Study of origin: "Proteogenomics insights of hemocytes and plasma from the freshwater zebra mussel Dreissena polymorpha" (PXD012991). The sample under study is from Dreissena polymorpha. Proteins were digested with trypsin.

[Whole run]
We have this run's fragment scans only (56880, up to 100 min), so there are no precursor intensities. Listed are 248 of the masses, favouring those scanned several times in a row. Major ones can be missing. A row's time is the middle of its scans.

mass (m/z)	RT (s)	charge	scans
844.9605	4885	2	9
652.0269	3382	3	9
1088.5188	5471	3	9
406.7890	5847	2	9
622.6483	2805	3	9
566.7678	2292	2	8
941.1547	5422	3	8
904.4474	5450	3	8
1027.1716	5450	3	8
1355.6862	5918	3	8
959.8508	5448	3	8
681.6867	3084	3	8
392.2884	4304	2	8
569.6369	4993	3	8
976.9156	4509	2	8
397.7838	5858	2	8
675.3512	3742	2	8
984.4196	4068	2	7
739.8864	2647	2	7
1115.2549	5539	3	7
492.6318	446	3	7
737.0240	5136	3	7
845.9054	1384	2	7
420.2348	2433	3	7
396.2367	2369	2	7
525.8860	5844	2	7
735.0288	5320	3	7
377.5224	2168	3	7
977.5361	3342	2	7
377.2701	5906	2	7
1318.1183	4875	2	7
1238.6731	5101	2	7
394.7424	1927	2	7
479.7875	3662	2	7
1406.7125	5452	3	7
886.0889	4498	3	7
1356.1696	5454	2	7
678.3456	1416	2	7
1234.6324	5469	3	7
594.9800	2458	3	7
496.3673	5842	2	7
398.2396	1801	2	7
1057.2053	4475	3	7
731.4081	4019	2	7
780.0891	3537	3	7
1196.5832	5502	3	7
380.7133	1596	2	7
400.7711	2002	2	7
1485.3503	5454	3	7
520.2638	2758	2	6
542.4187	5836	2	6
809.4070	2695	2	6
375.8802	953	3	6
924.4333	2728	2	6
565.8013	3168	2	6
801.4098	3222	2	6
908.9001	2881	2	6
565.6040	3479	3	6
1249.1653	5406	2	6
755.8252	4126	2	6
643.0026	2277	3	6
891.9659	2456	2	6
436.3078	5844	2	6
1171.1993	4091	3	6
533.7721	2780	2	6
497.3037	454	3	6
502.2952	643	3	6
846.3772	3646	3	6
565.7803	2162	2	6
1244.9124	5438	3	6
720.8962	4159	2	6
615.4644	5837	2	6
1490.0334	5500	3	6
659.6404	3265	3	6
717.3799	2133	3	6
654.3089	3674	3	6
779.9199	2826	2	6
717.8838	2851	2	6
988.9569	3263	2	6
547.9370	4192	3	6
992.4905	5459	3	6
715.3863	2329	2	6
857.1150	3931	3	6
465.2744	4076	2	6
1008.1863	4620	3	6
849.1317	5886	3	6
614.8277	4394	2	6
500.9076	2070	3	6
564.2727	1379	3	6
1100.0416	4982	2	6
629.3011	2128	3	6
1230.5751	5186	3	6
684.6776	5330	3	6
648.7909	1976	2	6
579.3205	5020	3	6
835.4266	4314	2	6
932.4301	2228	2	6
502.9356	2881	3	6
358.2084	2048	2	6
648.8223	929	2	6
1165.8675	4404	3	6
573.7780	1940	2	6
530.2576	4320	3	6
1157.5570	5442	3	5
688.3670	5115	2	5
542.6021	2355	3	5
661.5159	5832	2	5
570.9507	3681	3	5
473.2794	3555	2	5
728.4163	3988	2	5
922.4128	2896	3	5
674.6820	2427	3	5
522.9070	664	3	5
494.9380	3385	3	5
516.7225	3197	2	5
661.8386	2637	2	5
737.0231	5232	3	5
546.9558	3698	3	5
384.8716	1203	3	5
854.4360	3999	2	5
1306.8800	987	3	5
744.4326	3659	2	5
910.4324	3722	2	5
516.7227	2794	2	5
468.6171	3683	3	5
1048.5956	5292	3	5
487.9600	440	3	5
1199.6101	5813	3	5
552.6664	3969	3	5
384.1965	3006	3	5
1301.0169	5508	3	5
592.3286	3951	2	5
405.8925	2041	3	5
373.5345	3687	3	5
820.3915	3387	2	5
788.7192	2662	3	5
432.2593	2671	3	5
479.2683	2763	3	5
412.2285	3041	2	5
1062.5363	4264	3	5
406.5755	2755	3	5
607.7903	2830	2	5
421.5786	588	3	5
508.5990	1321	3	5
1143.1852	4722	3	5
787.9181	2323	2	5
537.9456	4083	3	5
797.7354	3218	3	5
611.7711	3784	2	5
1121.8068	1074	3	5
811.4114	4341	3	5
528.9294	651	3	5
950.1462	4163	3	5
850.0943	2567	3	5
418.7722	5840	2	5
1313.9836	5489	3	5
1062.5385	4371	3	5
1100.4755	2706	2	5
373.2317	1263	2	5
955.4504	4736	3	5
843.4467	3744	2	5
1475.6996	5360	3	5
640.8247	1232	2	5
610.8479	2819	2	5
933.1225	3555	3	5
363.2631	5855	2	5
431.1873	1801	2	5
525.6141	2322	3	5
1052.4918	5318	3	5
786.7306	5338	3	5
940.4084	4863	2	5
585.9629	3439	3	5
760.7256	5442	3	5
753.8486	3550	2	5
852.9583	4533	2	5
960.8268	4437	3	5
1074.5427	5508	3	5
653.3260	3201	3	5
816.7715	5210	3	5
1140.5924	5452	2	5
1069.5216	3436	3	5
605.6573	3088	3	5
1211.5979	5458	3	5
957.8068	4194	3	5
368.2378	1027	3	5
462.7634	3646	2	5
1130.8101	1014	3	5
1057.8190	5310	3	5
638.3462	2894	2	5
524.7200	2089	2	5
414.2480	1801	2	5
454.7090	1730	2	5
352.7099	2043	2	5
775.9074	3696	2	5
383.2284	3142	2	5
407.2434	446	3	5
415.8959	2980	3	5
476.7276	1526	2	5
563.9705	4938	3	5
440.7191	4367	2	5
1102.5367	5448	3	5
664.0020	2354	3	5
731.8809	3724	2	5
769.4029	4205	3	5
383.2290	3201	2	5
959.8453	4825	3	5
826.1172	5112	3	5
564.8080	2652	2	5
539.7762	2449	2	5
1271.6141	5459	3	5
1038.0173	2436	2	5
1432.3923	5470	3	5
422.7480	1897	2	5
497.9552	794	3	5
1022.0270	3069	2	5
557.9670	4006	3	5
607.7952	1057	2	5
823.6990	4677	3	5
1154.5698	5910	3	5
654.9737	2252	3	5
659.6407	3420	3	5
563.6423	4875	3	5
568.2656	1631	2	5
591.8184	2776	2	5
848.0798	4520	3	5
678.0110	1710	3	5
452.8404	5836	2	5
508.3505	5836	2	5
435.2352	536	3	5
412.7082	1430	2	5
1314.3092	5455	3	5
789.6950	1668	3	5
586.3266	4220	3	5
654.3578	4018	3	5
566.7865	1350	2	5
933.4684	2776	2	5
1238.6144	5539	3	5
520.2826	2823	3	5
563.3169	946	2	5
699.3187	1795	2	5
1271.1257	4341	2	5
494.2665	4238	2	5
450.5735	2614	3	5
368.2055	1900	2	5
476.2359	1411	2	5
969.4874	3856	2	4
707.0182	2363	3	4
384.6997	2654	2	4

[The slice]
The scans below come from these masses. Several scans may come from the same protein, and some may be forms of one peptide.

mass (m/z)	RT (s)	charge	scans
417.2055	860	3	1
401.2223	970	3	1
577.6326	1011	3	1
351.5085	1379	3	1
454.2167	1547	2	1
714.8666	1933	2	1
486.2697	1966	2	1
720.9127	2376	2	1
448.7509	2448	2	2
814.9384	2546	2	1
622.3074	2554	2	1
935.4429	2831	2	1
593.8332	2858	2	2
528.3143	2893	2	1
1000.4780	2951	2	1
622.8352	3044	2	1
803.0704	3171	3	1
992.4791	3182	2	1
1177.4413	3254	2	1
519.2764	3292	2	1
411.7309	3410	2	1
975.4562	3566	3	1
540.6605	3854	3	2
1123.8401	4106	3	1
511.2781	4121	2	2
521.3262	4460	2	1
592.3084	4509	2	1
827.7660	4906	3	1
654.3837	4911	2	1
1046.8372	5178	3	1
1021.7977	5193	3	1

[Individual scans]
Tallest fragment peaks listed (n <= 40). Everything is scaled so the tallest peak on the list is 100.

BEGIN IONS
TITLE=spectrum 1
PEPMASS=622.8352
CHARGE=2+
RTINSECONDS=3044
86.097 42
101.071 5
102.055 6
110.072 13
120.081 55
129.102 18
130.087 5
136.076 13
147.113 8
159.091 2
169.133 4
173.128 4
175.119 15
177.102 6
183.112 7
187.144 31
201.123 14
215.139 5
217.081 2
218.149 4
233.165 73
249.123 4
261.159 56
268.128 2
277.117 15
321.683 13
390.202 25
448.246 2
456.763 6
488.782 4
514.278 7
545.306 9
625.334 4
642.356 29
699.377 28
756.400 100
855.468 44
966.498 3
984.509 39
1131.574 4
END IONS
Plausible peptides:
1. LFEVGGPPATTR - 99%
Source protein: Serine/threonine-protein phosphatase (DPMN_027203, A0A9D4LSF6)
Ion assignments: 175.119 y1+; 545.306 y5+; 642.356 y6+; 321.683 y6++; 699.377 y7+; 756.400 y8+; 855.468 y9+; 984.509 y10+; 1131.574 y11+; 261.159 b2+; 390.202 b3+; 625.334 y6-NH3+; 966.498 y10-H2O+; 233.165 a2+; 249.123 internal FE-CO; 277.117 internal FE; 86.097 L/I immonium; 102.055 E immonium; 120.081 F immonium

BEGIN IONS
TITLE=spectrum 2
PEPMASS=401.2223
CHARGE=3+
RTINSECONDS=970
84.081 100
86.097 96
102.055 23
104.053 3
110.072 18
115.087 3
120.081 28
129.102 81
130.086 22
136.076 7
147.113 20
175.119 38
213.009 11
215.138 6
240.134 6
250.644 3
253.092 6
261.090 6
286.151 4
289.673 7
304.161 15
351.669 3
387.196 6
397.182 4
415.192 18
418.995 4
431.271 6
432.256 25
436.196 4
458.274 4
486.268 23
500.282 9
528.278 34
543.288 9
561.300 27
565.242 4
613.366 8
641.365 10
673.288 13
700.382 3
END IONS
Plausible peptides:
1. ERELLEKER - 99%
Source protein: Uncharacterized protein (DPMN_025240, A0A9D4RBN7)
Ion assignments: 175.119 y1+; 304.161 y2+; 432.256 y3+; 561.300 y4+; 286.151 b2+; 415.192 b3+; 528.278 b4+; 641.365 b5+; 543.288 y4-H2O+; 397.182 b3-H2O+; 102.055 a1+; 387.196 a3+; 500.282 a4+; 613.366 a5+; 84.081 K-NH3 immonium; 86.097 L/I immonium

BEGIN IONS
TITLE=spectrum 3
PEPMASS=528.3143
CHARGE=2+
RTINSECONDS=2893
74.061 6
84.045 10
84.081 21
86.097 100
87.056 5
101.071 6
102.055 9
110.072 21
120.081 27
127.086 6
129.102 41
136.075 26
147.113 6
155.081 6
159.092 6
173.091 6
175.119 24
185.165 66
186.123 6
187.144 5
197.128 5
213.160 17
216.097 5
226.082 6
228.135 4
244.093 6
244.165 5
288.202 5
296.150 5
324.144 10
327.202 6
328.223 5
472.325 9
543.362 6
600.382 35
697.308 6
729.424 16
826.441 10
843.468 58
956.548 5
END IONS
Plausible peptides:
1. VINEGAALLR - 99%
Source protein: Serine/threonine-protein phosphatase (DPMN_027203, A0A9D4LSF6)
Ion assignments: 175.119 y1+; 288.202 y2+; 472.325 y4+; 543.362 y5+; 600.382 y6+; 729.424 y7+; 843.468 y8+; 956.548 y9+; 213.160 b2+; 327.202 b3+; 826.441 y8-NH3+; 185.165 a2+; 216.097 internal NE-CO; 226.082 internal NE-H2O; 228.135 internal IN; 244.093 internal NE; 84.045 E-H2O immonium; 86.097 L/I immonium; 87.056 N immonium; 102.055 E immonium

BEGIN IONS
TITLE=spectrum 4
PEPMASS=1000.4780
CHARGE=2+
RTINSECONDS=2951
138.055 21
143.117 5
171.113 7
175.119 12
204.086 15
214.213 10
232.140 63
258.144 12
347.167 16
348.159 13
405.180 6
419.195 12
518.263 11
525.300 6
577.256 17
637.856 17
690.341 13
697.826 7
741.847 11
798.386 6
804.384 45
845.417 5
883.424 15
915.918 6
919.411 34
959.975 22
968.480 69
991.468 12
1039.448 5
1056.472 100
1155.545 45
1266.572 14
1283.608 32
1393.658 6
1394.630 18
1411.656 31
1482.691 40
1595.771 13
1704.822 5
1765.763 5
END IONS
Plausible peptides:
1. AVSM[Oxidation]LAQQVHDNLTEDGR - 99%
Source protein: ATP-dependent 6-phosphofructokinase (DPMN_022614, A0A9D4NMT4)
Ion assignments: 175.119 y1+; 232.140 y2+; 347.167 y3+; 577.256 y5+; 690.341 y6+; 804.384 y7+; 919.411 y8+; 1056.472 y9+; 1155.545 y10+; 1411.656 y12+; 1482.691 y13+; 741.847 y13++; 1595.771 y14+; 798.386 y14++; 171.113 b2+; 258.144 b3+; 405.180 b4+; 518.263 b5+; 845.417 b8+; 1039.448 y9-NH3+; 1266.572 y11-NH3+; 1394.630 y12-NH3+; 525.300 b6-CH4SO+; 1704.822 b16-CH4SO+; 143.117 a2+; 968.480 precursor-CH4SO++; 991.468 precursor-H2O++; 348.159 internal SM[Oxidation]L; 419.195 internal SM[Oxidation]LA

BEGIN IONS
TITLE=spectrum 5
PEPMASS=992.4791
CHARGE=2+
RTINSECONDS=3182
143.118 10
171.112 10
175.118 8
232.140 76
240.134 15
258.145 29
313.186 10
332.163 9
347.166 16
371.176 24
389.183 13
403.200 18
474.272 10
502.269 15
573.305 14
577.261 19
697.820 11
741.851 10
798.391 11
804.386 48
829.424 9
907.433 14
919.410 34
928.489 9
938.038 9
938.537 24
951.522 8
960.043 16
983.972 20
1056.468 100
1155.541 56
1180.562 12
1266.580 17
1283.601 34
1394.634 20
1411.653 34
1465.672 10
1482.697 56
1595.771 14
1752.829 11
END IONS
Compared with scan 4, this peptide measures about 16.00 Da lighter. The peaks in common include that scan's y8+, y9+, y10+, y12+, y13+, y13++, y14+ and y14++. Shifted by that mass: that scan's b4+ to 389.183, b5+ to 502.269, b8+ to 829.424.
Plausible peptides:
1. AVSMLAQQVHDNLTEDGR - 99%
Source protein: ATP-dependent 6-phosphofructokinase (DPMN_022614, A0A9D4NMT4)
Ion assignments: 175.118 y1+; 232.140 y2+; 347.166 y3+; 577.261 y5+; 804.386 y7+; 919.410 y8+; 1056.468 y9+; 1155.541 y10+; 1283.601 y11+; 1411.653 y12+; 1482.697 y13+; 741.851 y13++; 1595.771 y14+; 798.391 y14++; 907.433 y16++; 171.112 b2+; 258.145 b3+; 389.183 b4+; 502.269 b5+; 573.305 b6+; 829.424 b8+; 928.489 b9+; 1180.562 b11+; 1752.829 b16+; 1266.580 y11-NH3+; 1394.634 y12-NH3+; 697.820 y12-NH3++; 1465.672 y13-NH3+; 240.134 b3-H2O+; 371.176 b4-H2O+; 143.118 a2+; 474.272 a5+; 983.972 precursor-NH3++; 313.186 internal LAQ; 332.163 internal SML; 403.200 internal SMLA

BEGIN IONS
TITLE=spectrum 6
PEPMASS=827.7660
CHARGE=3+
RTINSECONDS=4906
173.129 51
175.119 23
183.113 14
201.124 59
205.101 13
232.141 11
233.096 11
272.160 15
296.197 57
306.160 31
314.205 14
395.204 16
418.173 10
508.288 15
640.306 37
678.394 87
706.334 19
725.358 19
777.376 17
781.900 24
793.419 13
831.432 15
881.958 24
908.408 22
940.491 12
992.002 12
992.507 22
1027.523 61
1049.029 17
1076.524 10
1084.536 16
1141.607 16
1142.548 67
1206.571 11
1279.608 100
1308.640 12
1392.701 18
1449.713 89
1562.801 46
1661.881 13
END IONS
Plausible peptides:
1. LSLANGYTVLGIHDSFDGLLYGR - 99%
Source protein: ATP-dependent 6-phosphofructokinase (DPMN_022614, A0A9D4NMT4)
Ion assignments: 175.119 y1+; 232.141 y2+; 395.204 y3+; 508.288 y4+; 678.394 y6+; 793.419 y7+; 940.491 y8+; 1027.523 y9+; 1142.548 y10+; 1279.608 y11+; 640.306 y11++; 1392.701 y12+; 1449.713 y13+; 725.358 y13++; 1562.801 y14+; 781.900 y14++; 1661.881 y15+; 831.432 y15++; 881.958 y16++; 992.002 y18++; 1049.029 y19++; 1084.536 y20++; 201.124 b2+; 314.205 b3+; 183.113 b2-H2O+; 296.197 b3-H2O+; 173.129 a2+; 272.160 internal SLA; 992.507 y18++ isotope

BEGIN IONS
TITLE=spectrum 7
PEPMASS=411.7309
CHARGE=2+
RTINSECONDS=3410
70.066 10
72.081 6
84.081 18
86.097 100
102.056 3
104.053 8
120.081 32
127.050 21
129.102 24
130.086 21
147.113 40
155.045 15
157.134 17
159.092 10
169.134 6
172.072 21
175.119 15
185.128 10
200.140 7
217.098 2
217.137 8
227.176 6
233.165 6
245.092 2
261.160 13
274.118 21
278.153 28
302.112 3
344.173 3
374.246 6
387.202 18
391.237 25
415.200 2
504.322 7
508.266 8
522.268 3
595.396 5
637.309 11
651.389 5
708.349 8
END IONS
Plausible peptides:
1. GNFLLMK - 99%
Source protein: AB hydrolase-1 domain-containing protein (DPMN_023489, A0A9D4RBU0)
Ion assignments: 147.113 y1+; 278.153 y2+; 391.237 y3+; 504.322 y4+; 651.389 y5+; 172.072 b2+; 129.102 y1-H2O+; 130.086 y1-NH3+; 155.045 b2-NH3+; 302.112 b3-NH3+; 415.200 b4-NH3+; 227.176 internal LL; 233.165 internal FL-CO; 261.160 internal FL; 374.246 internal FLL; 84.081 K-NH3 immonium; 86.097 L/I immonium; 104.053 M immonium; 120.081 F immonium

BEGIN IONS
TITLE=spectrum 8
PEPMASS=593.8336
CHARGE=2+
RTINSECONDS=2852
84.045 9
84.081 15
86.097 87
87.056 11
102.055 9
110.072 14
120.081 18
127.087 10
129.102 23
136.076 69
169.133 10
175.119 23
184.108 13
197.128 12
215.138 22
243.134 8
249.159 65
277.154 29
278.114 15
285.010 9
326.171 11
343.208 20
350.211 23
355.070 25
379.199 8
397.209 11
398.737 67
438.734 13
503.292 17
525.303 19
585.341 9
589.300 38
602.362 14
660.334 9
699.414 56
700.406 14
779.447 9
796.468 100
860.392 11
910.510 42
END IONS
Plausible peptides:
1. IYNPPVTLNR - 99%
Source protein: Uncharacterized protein (DPMN_101636, A0A9D4RA92)
Ion assignments: 175.119 y1+; 503.292 y4+; 602.362 y5+; 699.414 y6+; 350.211 y6++; 796.468 y7+; 398.737 y7++; 910.510 y8+; 277.154 b2+; 585.341 y5-NH3+; 779.447 y7-NH3+; 249.159 a2+; 169.133 internal PV-CO; 197.128 internal PV; 215.138 internal TL; 278.114 internal YN; 525.303 internal PVTLN; 86.097 L/I immonium; 87.056 N immonium; 136.076 Y immonium

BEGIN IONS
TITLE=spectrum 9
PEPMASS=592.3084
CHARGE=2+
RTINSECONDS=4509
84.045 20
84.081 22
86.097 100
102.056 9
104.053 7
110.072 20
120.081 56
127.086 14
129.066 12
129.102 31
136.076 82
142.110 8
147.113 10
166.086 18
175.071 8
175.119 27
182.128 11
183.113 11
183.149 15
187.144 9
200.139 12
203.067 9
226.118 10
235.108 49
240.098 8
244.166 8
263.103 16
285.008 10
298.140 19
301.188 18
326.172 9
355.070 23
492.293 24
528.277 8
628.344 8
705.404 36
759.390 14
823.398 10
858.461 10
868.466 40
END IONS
Plausible peptides:
1. DSLYNVGLFR - 99%
Source protein: non-specific serine/threonine protein kinase (DPMN_027027, A0A9D4RF49)
Ion assignments: 175.119 y1+; 492.293 y4+; 705.404 y6+; 868.466 y7+; 203.067 b2+; 298.140 b3-H2O+; 175.071 a2+; 86.097 L/I immonium; 120.081 F immonium; 136.076 Y immonium

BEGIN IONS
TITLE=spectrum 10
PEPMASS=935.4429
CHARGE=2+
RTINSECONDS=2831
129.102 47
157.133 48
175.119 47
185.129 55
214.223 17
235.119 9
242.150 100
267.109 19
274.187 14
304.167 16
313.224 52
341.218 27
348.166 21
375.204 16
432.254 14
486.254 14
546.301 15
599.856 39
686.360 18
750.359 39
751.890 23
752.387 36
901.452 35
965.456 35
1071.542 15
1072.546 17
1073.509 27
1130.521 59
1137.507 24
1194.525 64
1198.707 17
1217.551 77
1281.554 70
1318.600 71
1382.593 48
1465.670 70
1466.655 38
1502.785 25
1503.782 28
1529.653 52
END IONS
Plausible peptides:
1. AIGVFTSGGDSQGM[Oxidation]NSAVR - 99%
Source protein: ATP-dependent 6-phosphofructokinase (DPMN_022614, A0A9D4NMT4)
Ion assignments: 175.119 y1+; 274.187 y2+; 432.254 y4+; 546.301 y5+; 750.359 y7+; 965.456 y9+; 1137.507 y11+; 1194.525 y12+; 1281.554 y13+; 1382.593 y14+; 1529.653 y15+; 185.129 b2+; 242.150 b3+; 341.218 b4+; 686.360 y7-CH4SO+; 901.452 y9-CH4SO+; 1130.521 y12-CH4SO+; 1217.551 y13-CH4SO+; 1318.600 y14-CH4SO+; 1465.670 y15-CH4SO+; 157.133 a2+; 313.224 a4+; 304.167 internal GVF

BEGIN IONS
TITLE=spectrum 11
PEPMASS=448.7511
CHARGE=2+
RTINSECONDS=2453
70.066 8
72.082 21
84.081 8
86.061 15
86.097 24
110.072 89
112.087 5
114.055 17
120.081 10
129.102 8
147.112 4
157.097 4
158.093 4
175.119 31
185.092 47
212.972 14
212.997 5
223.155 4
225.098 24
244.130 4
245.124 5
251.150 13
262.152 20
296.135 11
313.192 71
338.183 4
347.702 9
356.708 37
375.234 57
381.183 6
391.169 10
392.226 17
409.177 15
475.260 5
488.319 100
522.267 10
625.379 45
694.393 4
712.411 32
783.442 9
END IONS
Plausible peptides:
1. [Acetyl]-AASHLLSR - 99%
Source protein: ATP-dependent 6-phosphofructokinase (DPMN_022614, A0A9D4NMT4)
Ion assignments: 175.119 y1+; 262.152 y2+; 375.234 y3+; 488.319 y4+; 625.379 y5+; 313.192 y5++; 712.411 y6+; 356.708 y6++; 783.442 y7+; 392.226 y7++; 114.055 b1+; 185.092 b2+; 409.177 b4+; 522.267 b5+; 158.093 y1-NH3+; 245.124 y2-NH3+; 694.393 y6-H2O+; 347.702 y6-H2O++; 391.169 b4-H2O+; 86.061 a1+; 157.097 a2+; 244.130 a3+; 223.155 internal HL-CO; 225.098 internal SH; 251.150 internal HL; 296.135 internal ASH; 338.183 internal SHL; 86.097 L/I immonium; 110.072 H immonium; 112.087 R-NH3 immonium

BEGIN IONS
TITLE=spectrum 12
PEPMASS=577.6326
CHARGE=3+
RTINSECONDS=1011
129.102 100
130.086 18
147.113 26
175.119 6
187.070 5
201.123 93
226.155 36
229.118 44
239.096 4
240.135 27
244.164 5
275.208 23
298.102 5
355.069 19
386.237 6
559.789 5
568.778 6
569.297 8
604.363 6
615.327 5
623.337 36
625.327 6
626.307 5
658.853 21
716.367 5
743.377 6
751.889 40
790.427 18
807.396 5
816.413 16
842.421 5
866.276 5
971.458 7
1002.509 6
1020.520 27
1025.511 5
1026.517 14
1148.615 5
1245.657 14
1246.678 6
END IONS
Plausible peptides:
1. VEADAPKTEGETVEKK - 99%
Source protein: Uncharacterized protein (DPMN_025240, A0A9D4RBN7)
Ion assignments: 147.113 y1+; 275.208 y2+; 604.363 y5+; 790.427 y7+; 1020.520 y9+; 1148.615 y10+; 1245.657 y11+; 623.337 y11++; 658.853 y12++; 716.367 y13++; 751.889 y14++; 816.413 y15++; 229.118 b2+; 129.102 y1-H2O+; 130.086 y1-NH3+; 386.237 y3-H2O+; 1002.509 y9-H2O+; 743.377 y14-NH3++; 807.396 y15-H2O++; 201.123 a2+; 187.070 internal AD; 226.155 internal PK

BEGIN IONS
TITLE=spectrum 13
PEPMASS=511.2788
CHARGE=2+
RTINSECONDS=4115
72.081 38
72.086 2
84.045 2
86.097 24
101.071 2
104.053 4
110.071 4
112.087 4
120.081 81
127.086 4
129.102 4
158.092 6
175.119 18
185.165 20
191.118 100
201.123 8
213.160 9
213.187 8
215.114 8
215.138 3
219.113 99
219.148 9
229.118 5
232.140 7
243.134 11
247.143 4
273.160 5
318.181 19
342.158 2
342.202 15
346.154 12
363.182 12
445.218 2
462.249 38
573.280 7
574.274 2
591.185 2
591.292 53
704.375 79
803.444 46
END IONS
Plausible peptides:
1. AFVLEVMGR - 99%
Source protein: ATP-dependent 6-phosphofructokinase (DPMN_022614, A0A9D4NMT4)
Ion assignments: 175.119 y1+; 232.140 y2+; 363.182 y3+; 462.249 y4+; 591.292 y5+; 704.375 y6+; 803.444 y7+; 219.113 b2+; 318.181 b3+; 158.092 y1-NH3+; 215.114 y2-NH3+; 346.154 y3-NH3+; 445.218 y4-NH3+; 573.280 y5-H2O+; 191.118 a2+; 185.165 internal VL-CO; 201.123 internal EV-CO; 213.160 internal VL; 215.138 internal LE-CO; 219.148 internal FV-CO; 229.118 internal EV; 243.134 internal LE; 247.143 internal FV; 342.202 internal VLE; 72.081 V immonium; 84.045 E-H2O immonium; 86.097 L/I immonium; 104.053 M immonium; 112.087 R-NH3 immonium; 120.081 F immonium

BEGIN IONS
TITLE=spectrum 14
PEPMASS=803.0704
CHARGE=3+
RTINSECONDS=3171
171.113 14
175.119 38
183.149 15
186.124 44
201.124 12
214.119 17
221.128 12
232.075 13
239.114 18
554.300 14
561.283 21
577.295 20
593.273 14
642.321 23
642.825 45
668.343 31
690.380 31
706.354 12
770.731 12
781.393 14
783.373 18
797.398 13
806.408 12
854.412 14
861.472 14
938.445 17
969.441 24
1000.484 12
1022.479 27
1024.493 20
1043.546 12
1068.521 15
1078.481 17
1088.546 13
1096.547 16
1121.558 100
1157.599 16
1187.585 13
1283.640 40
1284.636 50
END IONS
Plausible peptides:
1. NVLGHMQQGGVPSVFDRNYGTK with an M+3 precursor - 60%
Source protein: ATP-dependent 6-phosphofructokinase (DPMN_022614, A0A9D4NMT4), if the peptide is right
Ion assignments: 1000.484 y8+; 1283.640 y11+; 642.321 y11++; 214.119 b2+; 1022.479 b10+; 1121.558 b11+; 561.283 b11++; 186.124 a2+; 642.825 y11++ isotope; 1284.636 y11+ isotope

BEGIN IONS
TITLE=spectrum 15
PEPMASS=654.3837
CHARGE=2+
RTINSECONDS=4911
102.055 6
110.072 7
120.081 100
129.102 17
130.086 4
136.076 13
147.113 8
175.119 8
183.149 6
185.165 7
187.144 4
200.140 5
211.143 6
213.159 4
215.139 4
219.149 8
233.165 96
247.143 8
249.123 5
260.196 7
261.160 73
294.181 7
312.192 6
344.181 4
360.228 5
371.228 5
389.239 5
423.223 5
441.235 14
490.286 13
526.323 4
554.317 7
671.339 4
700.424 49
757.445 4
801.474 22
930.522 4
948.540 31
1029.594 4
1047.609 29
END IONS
Plausible peptides:
1. FLVFTPLTELK - 99%
Source protein: ATP-dependent 6-phosphofructokinase (DPMN_022614, A0A9D4NMT4)
Ion assignments: 147.113 y1+; 260.196 y2+; 389.239 y3+; 490.286 y4+; 700.424 y6+; 801.474 y7+; 948.540 y8+; 1047.609 y9+; 261.160 b2+; 360.228 b3+; 129.102 y1-H2O+; 130.086 y1-NH3+; 371.228 y3-H2O+; 930.522 y8-H2O+; 1029.594 y9-H2O+; 233.165 a2+; 183.149 internal PL-CO; 185.165 internal LV-CO; 187.144 internal LT-CO; 211.143 internal PL; 213.159 internal LV; 215.139 internal LT; 219.149 internal VF-CO; 247.143 internal VF; 249.123 internal FT; 294.181 internal TPL-H2O; 312.192 internal TPL; 344.181 internal LTE; 441.235 internal PLTE; 554.317 internal PLTEL; 102.055 E immonium; 120.081 F immonium

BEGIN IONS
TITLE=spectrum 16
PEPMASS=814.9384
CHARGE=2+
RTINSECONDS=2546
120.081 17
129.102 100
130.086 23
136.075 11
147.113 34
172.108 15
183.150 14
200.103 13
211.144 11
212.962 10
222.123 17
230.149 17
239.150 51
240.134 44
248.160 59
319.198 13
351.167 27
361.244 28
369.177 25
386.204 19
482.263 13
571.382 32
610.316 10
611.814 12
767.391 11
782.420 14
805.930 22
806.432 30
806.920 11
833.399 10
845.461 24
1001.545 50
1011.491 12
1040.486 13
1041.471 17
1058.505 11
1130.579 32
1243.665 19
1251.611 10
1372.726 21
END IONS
Plausible peptides:
1. QKELEGVC[Carbamidomethyl]NPIITK - 99%
Source protein: Heat shock protein 70 (DPMN_076442, A0A9D3YMD1)
Ion assignments: 147.113 y1+; 248.160 y2+; 361.244 y3+; 571.382 y5+; 845.461 y7+; 1001.545 y9+; 1130.579 y10+; 1243.665 y11+; 1372.726 y12+; 386.204 b3+; 1058.505 b9+; 129.102 y1-H2O+; 130.086 y1-NH3+; 230.149 y2-H2O+; 239.150 b2-H2O+; 240.134 b2-NH3+; 369.177 b3-NH3+; 482.263 b4-NH3+; 610.316 b5-H2O+; 767.391 b7-NH3+; 1040.486 b9-H2O+; 1041.471 b9-NH3+; 1251.611 b11-NH3+; 805.930 precursor-H2O++; 806.432 precursor-NH3++; 183.150 internal PI-CO; 211.144 internal PI

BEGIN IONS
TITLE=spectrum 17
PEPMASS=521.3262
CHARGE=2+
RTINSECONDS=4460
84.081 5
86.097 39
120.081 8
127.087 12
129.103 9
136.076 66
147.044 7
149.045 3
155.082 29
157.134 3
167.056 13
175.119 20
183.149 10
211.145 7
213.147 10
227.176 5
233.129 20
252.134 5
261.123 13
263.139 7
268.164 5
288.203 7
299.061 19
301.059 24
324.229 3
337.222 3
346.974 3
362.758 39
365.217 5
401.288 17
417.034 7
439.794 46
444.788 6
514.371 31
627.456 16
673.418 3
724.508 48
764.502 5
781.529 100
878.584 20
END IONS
Plausible peptides:
1. YPGPLLLIR - 99%
Source protein: AB hydrolase-1 domain-containing protein (DPMN_023489, A0A9D4RBU0)
Ion assignments: 175.119 y1+; 288.203 y2+; 401.288 y3+; 514.371 y4+; 627.456 y5+; 724.508 y6+; 362.758 y6++; 781.529 y7+; 878.584 y8+; 439.794 y8++; 261.123 b2+; 764.502 y7-NH3+; 233.129 a2+; 127.087 internal PG-CO; 155.082 internal PG; 183.149 internal PL-CO; 211.145 internal PL; 227.176 internal LL; 252.134 internal PGP; 268.164 internal GPL; 324.229 internal PLL; 365.217 internal PGPL; 86.097 L/I immonium; 136.076 Y immonium

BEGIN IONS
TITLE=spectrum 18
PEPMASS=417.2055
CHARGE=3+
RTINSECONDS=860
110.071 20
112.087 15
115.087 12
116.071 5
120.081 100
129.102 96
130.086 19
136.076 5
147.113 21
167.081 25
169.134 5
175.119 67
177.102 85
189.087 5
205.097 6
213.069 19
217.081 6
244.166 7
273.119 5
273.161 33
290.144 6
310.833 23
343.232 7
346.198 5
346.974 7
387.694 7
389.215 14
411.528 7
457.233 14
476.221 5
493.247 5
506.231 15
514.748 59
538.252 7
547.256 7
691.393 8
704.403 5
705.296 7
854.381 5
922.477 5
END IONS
Plausible peptides:
1. GFDRNDRVDR - 99%
Source protein: Uncharacterized protein (DPMN_025240, A0A9D4RBN7)
Ion assignments: 175.119 y1+; 290.144 y2+; 389.215 y3+; 273.161 y4++; 387.694 y6++; 310.833 y7+++; 205.097 b2+; 476.221 b4+; 705.296 b6+; 538.252 b9++; 273.119 y2-NH3+; 457.233 y7-NH3++; 514.748 y8-NH3++; 177.102 a2+; 411.528 precursor-NH3+++; 112.087 R-NH3 immonium; 120.081 F immonium

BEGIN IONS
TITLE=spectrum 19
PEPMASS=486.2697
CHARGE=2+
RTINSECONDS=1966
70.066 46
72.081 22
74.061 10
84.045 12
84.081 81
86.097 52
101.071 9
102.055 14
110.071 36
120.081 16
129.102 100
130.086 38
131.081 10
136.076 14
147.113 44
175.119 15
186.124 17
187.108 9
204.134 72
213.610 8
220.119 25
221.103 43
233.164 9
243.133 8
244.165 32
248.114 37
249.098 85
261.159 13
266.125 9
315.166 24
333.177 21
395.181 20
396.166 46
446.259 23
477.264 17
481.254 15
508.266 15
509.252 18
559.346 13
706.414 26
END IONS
Plausible peptides:
1. QHFILEGK - 99%
Source protein: Serine/threonine-protein phosphatase (DPMN_027203, A0A9D4LSF6)
Ion assignments: 147.113 y1+; 204.134 y2+; 333.177 y3+; 446.259 y4+; 559.346 y5+; 706.414 y6+; 266.125 b2+; 129.102 y1-H2O+; 130.086 y1-NH3+; 186.124 y2-H2O+; 187.108 y2-NH3+; 315.166 y3-H2O+; 248.114 b2-H2O+; 249.098 b2-NH3+; 395.181 b3-H2O+; 396.166 b3-NH3+; 508.266 b4-H2O+; 509.252 b4-NH3+; 101.071 a1+; 477.264 precursor-H2O++; 233.164 internal FI-CO; 243.133 internal LE; 261.159 internal FI; 84.045 E-H2O immonium; 84.081 K-NH3 immonium; 86.097 L/I immonium; 102.055 E immonium; 110.071 H immonium; 120.081 F immonium

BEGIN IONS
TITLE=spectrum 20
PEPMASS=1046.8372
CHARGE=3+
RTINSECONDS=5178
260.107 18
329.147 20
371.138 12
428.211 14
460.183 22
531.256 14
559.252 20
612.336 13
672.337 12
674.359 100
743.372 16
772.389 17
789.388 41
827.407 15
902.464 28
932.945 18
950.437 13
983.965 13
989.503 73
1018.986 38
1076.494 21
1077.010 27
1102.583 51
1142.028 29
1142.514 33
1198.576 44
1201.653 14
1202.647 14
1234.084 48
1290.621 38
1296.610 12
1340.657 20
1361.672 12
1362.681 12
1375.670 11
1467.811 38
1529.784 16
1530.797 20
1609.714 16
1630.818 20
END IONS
Plausible peptides:
1. MGAEAVLALMDATPDTPAC[Carbamidomethyl]VISLDGNQTVR plus a sodium ion in place of a proton (+21.982 Da), site not determined - 90%
Source protein: ATP-dependent 6-phosphofructokinase (DPMN_022614, A0A9D4NMT4)
Ion assignments: 674.359 y6+; 789.388 y7+; 902.464 y8+; 989.503 y9+; 1102.583 y10+; 1201.653 y11+; 1361.672 y12+; 1529.784 y14+; 1630.818 y15+; 932.945 y17++; 1018.986 y19++; 1076.494 y20++; 1142.028 y21++; 1198.576 y22++; 1234.084 y23++; 1290.621 y24++; 1375.670 y26++; 260.107 b3+; 460.183 b5+; 559.252 b6+; 672.337 b7+; 743.372 b8+; 1609.714 b16+; 371.138 b4-H2O+; 531.256 a6+; 329.147 internal GAEA; 1202.647 y11+ isotope; 1362.681 y12+ isotope; 1530.797 y14+ isotope

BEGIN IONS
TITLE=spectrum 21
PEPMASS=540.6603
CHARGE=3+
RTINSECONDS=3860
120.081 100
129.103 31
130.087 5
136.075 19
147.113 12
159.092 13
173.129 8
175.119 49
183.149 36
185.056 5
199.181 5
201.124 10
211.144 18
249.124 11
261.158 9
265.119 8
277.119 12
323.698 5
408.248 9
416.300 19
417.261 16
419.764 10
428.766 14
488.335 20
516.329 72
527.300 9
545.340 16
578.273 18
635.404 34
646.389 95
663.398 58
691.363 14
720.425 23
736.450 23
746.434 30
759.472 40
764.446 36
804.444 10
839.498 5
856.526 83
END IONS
Plausible peptides:
1. RFLVFTPLTELKR - 99%
Source protein: ATP-dependent 6-phosphofructokinase (DPMN_022614, A0A9D4NMT4)
Ion assignments: 175.119 y1+; 416.300 y3+; 545.340 y4+; 646.389 y5+; 323.698 y5++; 759.472 y6+; 856.526 y7+; 428.766 y7++; 417.261 b3+; 516.329 b4+; 663.398 b5+; 764.446 b6+; 839.498 y7-NH3+; 419.764 y7-H2O++; 746.434 b6-H2O+; 488.335 a4+; 635.404 a5+; 736.450 a6+; 183.149 internal PL-CO; 211.144 internal PL; 249.124 internal FT; 261.158 internal FL; 120.081 F immonium

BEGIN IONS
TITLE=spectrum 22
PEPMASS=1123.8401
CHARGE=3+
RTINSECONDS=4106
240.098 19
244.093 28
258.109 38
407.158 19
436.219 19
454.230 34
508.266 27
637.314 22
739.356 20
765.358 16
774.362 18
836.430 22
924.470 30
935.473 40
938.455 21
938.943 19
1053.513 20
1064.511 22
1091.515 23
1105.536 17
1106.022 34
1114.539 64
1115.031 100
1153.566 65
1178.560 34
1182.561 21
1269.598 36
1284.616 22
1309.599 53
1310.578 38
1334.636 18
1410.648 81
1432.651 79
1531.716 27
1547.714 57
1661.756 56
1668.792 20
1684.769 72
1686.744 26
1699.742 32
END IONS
Plausible peptides:
1. NEYASHNYTTEFIEHVYSEEGKGVFTC[Carbamidomethyl]R with an M+2 precursor - 85%
Source protein: ATP-dependent 6-phosphofructokinase (DPMN_022614, A0A9D4NMT4)
Ion assignments: 739.356 y6+; 924.470 y8+; 1053.513 y9+; 1182.561 y10+; 1269.598 y11+; 1432.651 y12+; 1531.716 y13+; 1668.792 y14+; 244.093 b2+; 407.158 b3+; 1699.742 b14+; 454.230 y8-NH3++

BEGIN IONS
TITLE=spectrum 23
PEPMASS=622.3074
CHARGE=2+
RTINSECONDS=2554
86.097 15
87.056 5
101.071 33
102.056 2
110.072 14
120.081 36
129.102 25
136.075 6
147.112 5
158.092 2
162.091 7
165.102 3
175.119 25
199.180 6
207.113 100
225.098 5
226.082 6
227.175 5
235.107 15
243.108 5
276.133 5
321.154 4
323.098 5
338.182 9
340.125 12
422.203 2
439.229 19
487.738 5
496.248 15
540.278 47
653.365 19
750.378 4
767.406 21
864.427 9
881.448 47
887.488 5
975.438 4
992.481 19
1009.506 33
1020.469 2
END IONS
Plausible peptides:
1. SFQNNLTTYR - 99%
Source protein: ATP-dependent 6-phosphofructokinase (DPMN_022614, A0A9D4NMT4)
Ion assignments: 175.119 y1+; 338.182 y2+; 439.229 y3+; 540.278 y4+; 653.365 y5+; 767.406 y6+; 881.448 y7+; 1009.506 y8+; 235.107 b2+; 158.092 y1-NH3+; 321.154 y2-NH3+; 422.203 y3-NH3+; 750.378 y6-NH3+; 864.427 y7-NH3+; 992.481 y8-NH3+; 496.248 y8-H2O++; 207.113 a2+; 243.108 internal QN; 276.133 internal FQ; 86.097 L/I immonium; 87.056 N immonium; 101.071 Q immonium; 120.081 F immonium; 136.075 Y immonium

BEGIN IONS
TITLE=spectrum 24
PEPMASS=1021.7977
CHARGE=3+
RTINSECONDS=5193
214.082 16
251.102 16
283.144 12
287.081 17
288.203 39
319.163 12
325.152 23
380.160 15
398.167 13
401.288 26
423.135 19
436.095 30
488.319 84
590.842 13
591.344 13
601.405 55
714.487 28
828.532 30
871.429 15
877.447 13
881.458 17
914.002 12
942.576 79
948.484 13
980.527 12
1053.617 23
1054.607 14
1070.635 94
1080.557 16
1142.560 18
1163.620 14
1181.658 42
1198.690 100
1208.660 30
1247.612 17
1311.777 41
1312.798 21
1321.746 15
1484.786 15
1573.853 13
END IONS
Plausible peptides:
1. GC[Carbamidomethyl]SYFYSYAAC[Carbamidomethyl]C[Carbamidomethyl]DFLQQNNLLSIIR - 90%
Source protein: Serine/threonine-protein phosphatase (DPMN_027203, A0A9D4LSF6)
Ion assignments: 288.203 y2+; 401.288 y3+; 488.319 y4+; 601.405 y5+; 714.487 y6+; 828.532 y7+; 942.576 y8+; 1070.635 y9+; 1198.690 y10+; 1311.777 y11+; 1181.658 y10-NH3+; 590.842 y10-H2O++; 287.081 b3-H2O+; 251.102 internal SY; 423.135 internal C[Carbamidomethyl]DF; 436.095 internal C[Carbamidomethyl]C[Carbamidomethyl]D; 591.344 y10-H2O++ isotope
Another precursor seems to contribute: TDLSAAYIKEFVSSVLDGK (2+), giving 319.163 y3+; 1080.557 y10+; 1208.660 y11+; 1321.746 y12+

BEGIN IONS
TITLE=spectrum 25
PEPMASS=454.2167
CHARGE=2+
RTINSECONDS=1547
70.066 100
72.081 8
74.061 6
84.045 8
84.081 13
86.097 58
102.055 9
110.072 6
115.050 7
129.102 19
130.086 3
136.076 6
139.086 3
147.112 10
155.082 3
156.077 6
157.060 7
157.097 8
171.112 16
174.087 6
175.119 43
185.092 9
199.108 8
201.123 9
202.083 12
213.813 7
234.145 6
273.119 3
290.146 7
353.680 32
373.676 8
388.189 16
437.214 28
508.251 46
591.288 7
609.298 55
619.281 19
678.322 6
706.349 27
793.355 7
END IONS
Plausible peptides:
1. GGSPTAFDR - 99%
Source protein: ATP-dependent 6-phosphofructokinase (DPMN_022614, A0A9D4NMT4)
Ion assignments: 175.119 y1+; 290.146 y2+; 437.214 y3+; 508.251 y4+; 609.298 y5+; 706.349 y6+; 353.680 y6++; 115.050 b2+; 202.083 b3+; 273.119 y2-NH3+; 591.288 y5-H2O+; 388.189 y7-H2O++; 174.087 a3+; 157.097 internal SP-CO; 171.112 internal PT-CO; 185.092 internal SP; 199.108 internal PT; 70.066 P immonium; 74.061 T immonium

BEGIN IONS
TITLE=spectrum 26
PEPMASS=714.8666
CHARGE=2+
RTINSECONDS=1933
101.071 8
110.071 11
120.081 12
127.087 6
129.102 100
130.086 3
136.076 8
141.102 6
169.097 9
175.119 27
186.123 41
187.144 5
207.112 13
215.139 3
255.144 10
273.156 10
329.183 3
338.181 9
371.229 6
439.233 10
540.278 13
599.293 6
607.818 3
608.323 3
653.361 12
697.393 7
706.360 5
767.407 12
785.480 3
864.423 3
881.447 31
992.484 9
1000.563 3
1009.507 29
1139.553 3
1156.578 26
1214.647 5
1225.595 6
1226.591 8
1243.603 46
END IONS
Compared with scan 23, this peptide measures about 185.12 Da heavier. Shared peaks include that scan's y1+, y2+, y3+, y4+, y5+, y6+, y7+ and y8+.
Plausible peptides:
1. GKSFQNNLTTYR - 99%
Source protein: ATP-dependent 6-phosphofructokinase (DPMN_022614, A0A9D4NMT4)
Ion assignments: 175.119 y1+; 338.181 y2+; 439.233 y3+; 540.278 y4+; 653.361 y5+; 767.407 y6+; 881.447 y7+; 1009.507 y8+; 1156.578 y9+; 1243.603 y10+; 186.123 b2+; 273.156 b3+; 864.423 y7-NH3+; 992.484 y8-NH3+; 1139.553 y9-NH3+; 1225.595 y10-H2O+; 1226.591 y10-NH3+; 169.097 b2-NH3+; 255.144 b3-H2O+; 187.144 internal LT-CO; 215.139 internal LT; 329.183 internal NLT; 101.071 Q immonium; 120.081 F immonium; 136.076 Y immonium

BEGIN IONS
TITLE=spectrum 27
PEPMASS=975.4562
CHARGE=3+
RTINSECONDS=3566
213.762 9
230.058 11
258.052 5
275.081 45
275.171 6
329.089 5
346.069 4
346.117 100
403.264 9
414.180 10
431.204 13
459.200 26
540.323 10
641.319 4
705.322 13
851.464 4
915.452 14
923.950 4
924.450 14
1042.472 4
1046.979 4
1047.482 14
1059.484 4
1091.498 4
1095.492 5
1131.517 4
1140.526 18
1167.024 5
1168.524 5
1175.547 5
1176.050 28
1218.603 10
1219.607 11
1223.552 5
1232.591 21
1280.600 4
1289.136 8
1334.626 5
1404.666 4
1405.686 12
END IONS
Plausible peptides:
1. C[Carbamidomethyl]NAIIAWMDSN[Deamidated]QLADKEEYEHKQK with an M+2 precursor - 65%
2. C[Carbamidomethyl]NAIIAWMDSNQ[Deamidated]LADKEEYEHKQK with an M+2 precursor - 15%
3. C[Carbamidomethyl]NAIIAWMDSNQLADKEEYEHKQK with an M+3 precursor - 5%
Either deamidation, or the instrument picked a heavier isotope.
Source protein: Heat shock protein 70 (DPMN_076442, A0A9D3YMD1)
Ion assignments (first sequence): 275.171 y2+; 403.264 y3+; 540.323 y4+; 1218.603 y9+; 1404.666 y11+; 924.450 y15++; 1047.482 y17++; 1140.526 y18++; 1176.050 y19++; 1232.591 y20++; 1289.136 y21++; 275.081 b2+; 346.117 b3+; 459.200 b4+; 915.452 y15-H2O++; 1131.517 y18-H2O++; 1167.024 y19-H2O++; 1223.552 y20-H2O++; 1280.600 y21-NH3++; 258.052 b2-NH3+; 329.089 b3-NH3+; 431.204 a4+; 1219.607 y9+ isotope

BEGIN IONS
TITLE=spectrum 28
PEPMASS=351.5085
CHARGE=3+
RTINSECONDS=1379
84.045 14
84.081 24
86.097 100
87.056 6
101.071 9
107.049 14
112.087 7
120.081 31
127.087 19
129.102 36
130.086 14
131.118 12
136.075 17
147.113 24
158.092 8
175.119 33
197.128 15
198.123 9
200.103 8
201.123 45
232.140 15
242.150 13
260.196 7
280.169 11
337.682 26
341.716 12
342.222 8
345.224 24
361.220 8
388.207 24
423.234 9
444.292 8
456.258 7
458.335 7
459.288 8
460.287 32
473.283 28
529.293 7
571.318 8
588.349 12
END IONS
Plausible peptides:
1. NYTDRLDR - 85%
Source protein: Uncharacterized protein (DPMN_025240, A0A9D4RBN7)
Ion assignments: 175.119 y1+; 280.169 y4++; 337.682 y5++; 388.207 y6++; 158.092 y1-NH3+; 87.056 a1+; 86.097 L/I immonium; 112.087 R-NH3 immonium; 136.075 Y immonium

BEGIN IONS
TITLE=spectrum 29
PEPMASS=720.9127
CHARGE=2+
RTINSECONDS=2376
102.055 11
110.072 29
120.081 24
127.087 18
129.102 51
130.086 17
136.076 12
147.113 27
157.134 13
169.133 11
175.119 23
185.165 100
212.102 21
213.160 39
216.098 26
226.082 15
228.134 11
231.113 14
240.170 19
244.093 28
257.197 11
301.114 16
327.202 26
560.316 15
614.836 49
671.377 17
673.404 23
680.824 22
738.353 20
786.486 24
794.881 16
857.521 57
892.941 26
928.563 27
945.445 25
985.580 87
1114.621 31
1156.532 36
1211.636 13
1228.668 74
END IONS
Relative to scan 3, this peptide measures about 385.20 Da heavier. Recurring here: that scan's b2+ and b3+. Shifted by that mass: scan 3's y1+ to 560.316 (y4+ here), y2+ to 673.404 (y5+ here), y4+ to 857.521 (y7+ here), y5+ to 928.563 (y8+ here), y6+ to 985.580 (y9+ here).
Plausible peptides:
1. VINEGAALLRQEK - 99%
Source protein: Serine/threonine-protein phosphatase (DPMN_027203, A0A9D4LSF6)
Ion assignments: 147.113 y1+; 560.316 y4+; 673.404 y5+; 786.486 y6+; 857.521 y7+; 928.563 y8+; 985.580 y9+; 1114.621 y10+; 1228.668 y11+; 614.836 y11++; 671.377 y12++; 213.160 b2+; 327.202 b3+; 129.102 y1-H2O+; 130.086 y1-NH3+; 1211.636 y11-NH3+; 185.165 a2+; 216.098 internal NE-CO; 226.082 internal NE-H2O; 228.134 internal IN; 244.093 internal NE; 301.114 internal NEG; 102.055 E immonium

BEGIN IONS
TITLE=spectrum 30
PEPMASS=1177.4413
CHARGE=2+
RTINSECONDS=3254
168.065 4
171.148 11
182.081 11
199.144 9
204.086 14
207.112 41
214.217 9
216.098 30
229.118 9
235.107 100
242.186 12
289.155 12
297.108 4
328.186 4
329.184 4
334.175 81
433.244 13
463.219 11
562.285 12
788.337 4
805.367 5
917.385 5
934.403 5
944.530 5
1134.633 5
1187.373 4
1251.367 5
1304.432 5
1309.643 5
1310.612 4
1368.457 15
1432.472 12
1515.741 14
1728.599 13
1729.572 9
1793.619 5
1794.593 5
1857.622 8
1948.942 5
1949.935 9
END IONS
Plausible peptides:
1. AYVVESC[Carbamidomethyl]ISDM[Oxidation]HDM[Oxidation]EEEDY - 90%
Source protein: ATP-dependent 6-phosphofructokinase (DPMN_022614, A0A9D4NMT4)
Ion assignments: 182.081 y1+; 297.108 y2+; 235.107 b2+; 334.175 b3+; 433.244 b4+; 562.285 b5+; 1368.457 y11-CH4SO+; 1728.599 y14-CH4SO+; 207.112 a2+; 171.148 internal VV-CO; 199.144 internal VV; 229.118 internal VE; 328.186 internal VVE

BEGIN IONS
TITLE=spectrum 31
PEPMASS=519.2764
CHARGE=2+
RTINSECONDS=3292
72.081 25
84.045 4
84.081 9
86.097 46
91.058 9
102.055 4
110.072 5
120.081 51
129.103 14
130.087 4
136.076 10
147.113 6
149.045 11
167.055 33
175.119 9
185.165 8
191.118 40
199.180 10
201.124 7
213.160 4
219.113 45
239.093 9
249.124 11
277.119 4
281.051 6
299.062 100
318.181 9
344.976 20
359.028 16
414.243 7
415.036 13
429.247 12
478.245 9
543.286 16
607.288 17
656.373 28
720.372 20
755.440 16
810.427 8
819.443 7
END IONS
Compared with scan 13, this peptide measures about 16.00 Da heavier. The peaks in common include that scan's b2+, b3+ and y1+. Moved by the same mass: that scan's y4+ to 478.245, y5+ to 607.288, y6+ to 720.372, y7+ to 819.443.
Plausible peptides:
1. AFVLEVM[Oxidation]GR - 99%
Source protein: ATP-dependent 6-phosphofructokinase (DPMN_022614, A0A9D4NMT4)
Ion assignments: 175.119 y1+; 478.245 y4+; 607.288 y5+; 720.372 y6+; 819.443 y7+; 219.113 b2+; 318.181 b3+; 414.243 y4-CH4SO+; 543.286 y5-CH4SO+; 656.373 y6-CH4SO+; 755.440 y7-CH4SO+; 191.118 a2+; 185.165 internal VL-CO; 213.160 internal VL; 72.081 V immonium; 84.045 E-H2O immonium; 86.097 L/I immonium; 102.055 E immonium; 120.081 F immonium

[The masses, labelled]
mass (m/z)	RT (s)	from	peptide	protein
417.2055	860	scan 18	GFDRNDRVDR	Uncharacterized protein (A0A9D4RBN7)
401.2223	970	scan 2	ERELLEKER	Uncharacterized protein (A0A9D4RBN7)
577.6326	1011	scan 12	VEADAPKTEGETVEKK	Uncharacterized protein (A0A9D4RBN7)
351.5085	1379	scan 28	NYTDRLDR	Uncharacterized protein (A0A9D4RBN7)
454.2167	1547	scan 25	GGSPTAFDR	ATP-dependent 6-phosphofructokinase (A0A9D4NMT4)
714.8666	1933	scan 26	GKSFQNNLTTYR	ATP-dependent 6-phosphofructokinase (A0A9D4NMT4)
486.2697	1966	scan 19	QHFILEGK	Serine/threonine-protein phosphatase (A0A9D4LSF6)
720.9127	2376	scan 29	VINEGAALLRQEK	Serine/threonine-protein phosphatase (A0A9D4LSF6)
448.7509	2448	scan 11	[Acetyl]-AASHLLSR	ATP-dependent 6-phosphofructokinase (A0A9D4NMT4)
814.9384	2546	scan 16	QKELEGVC[Carbamidomethyl]NPIITK	Heat shock protein 70 (A0A9D3YMD1)
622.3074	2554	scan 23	SFQNNLTTYR	ATP-dependent 6-phosphofructokinase (A0A9D4NMT4)
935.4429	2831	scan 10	AIGVFTSGGDSQGM[Oxidation]NSAVR	ATP-dependent 6-phosphofructokinase (A0A9D4NMT4)
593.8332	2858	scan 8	IYNPPVTLNR	Uncharacterized protein (A0A9D4RA92)
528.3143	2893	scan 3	VINEGAALLR	Serine/threonine-protein phosphatase (A0A9D4LSF6)
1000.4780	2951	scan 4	AVSM[Oxidation]LAQQVHDNLTEDGR	ATP-dependent 6-phosphofructokinase (A0A9D4NMT4)
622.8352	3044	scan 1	LFEVGGPPATTR	Serine/threonine-protein phosphatase (A0A9D4LSF6)
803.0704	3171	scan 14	NVLGHMQQGGVPSVFDRNYGTK with an M+3 precursor (uncertain)	ATP-dependent 6-phosphofructokinase (A0A9D4NMT4), if the peptide is right
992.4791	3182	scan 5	AVSMLAQQVHDNLTEDGR	ATP-dependent 6-phosphofructokinase (A0A9D4NMT4)
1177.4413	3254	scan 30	AYVVESC[Carbamidomethyl]ISDM[Oxidation]HDM[Oxidation]EEEDY	ATP-dependent 6-phosphofructokinase (A0A9D4NMT4)
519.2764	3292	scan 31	AFVLEVM[Oxidation]GR	ATP-dependent 6-phosphofructokinase (A0A9D4NMT4)
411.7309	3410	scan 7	GNFLLMK	AB hydrolase-1 domain-containing protein (A0A9D4RBU0)
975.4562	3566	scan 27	C[Carbamidomethyl]NAIIAWMDSN[Deamidated]QLADKEEYEHKQK with an M+2 precursor (uncertain)	Heat shock protein 70 (A0A9D3YMD1)
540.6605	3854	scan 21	RFLVFTPLTELKR	ATP-dependent 6-phosphofructokinase (A0A9D4NMT4)
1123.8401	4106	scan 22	NEYASHNYTTEFIEHVYSEEGKGVFTC[Carbamidomethyl]R with an M+2 precursor	ATP-dependent 6-phosphofructokinase (A0A9D4NMT4)
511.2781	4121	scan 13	AFVLEVMGR	ATP-dependent 6-phosphofructokinase (A0A9D4NMT4)
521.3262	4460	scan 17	YPGPLLLIR	AB hydrolase-1 domain-containing protein (A0A9D4RBU0)
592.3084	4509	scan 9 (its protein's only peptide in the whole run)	DSLYNVGLFR	non-specific serine/threonine protein kinase (A0A9D4RF49) (rests on one peptide)
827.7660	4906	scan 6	LSLANGYTVLGIHDSFDGLLYGR	ATP-dependent 6-phosphofructokinase (A0A9D4NMT4)
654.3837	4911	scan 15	FLVFTPLTELK	ATP-dependent 6-phosphofructokinase (A0A9D4NMT4)
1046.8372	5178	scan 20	MGAEAVLALMDATPDTPAC[Carbamidomethyl]VISLDGNQTVR, carrying a sodium ion in place of a proton (+21.982 Da) at an undetermined site	ATP-dependent 6-phosphofructokinase (A0A9D4NMT4)
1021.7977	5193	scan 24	GC[Carbamidomethyl]SYFYSYAAC[Carbamidomethyl]C[Carbamidomethyl]DFLQQNNLLSIIR	Serine/threonine-protein phosphatase (A0A9D4LSF6)

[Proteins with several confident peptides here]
- Scans 1, 3, 19, 24 and 29: 5 peptides of Serine/threonine-protein phosphatase (DPMN_027203, A0A9D4LSF6). These scans cover residues 45-52, 61-73, 98-109 and 252-276 of its 383 residues.
- Scans 2, 12, 18 and 28: 4 peptides of Uncharacterized protein (DPMN_025240, A0A9D4RBN7). These scans cover residues 605-620, 704-712, 779-786 and 817-826 of its 1111 residues.
- Scans 4, 5, 6, 10, 11, 13, 15, 20, 21, 22, 23, 25, 26, 30 and 31: 13 peptides of ATP-dependent 6-phosphofructokinase (DPMN_022614, A0A9D4NMT4). These scans cover residues 2-9, 33-51, 218-226, 318-326, 332-361, 391-402, 443-465, 663-690, 718-735, 752-764 and 795-813 of its 813 residues. Scan 14 may belong here too.
- Scans 7 and 17: 2 peptides of AB hydrolase-1 domain-containing protein (DPMN_023489, A0A9D4RBU0). These scans cover residues 200-208 and 228-234 of its 342 residues.
- Scans 16 and 27: 2 peptides of Heat shock protein 70 (DPMN_076442, A0A9D3YMD1). These scans cover residues 57-92 of its 135 residues.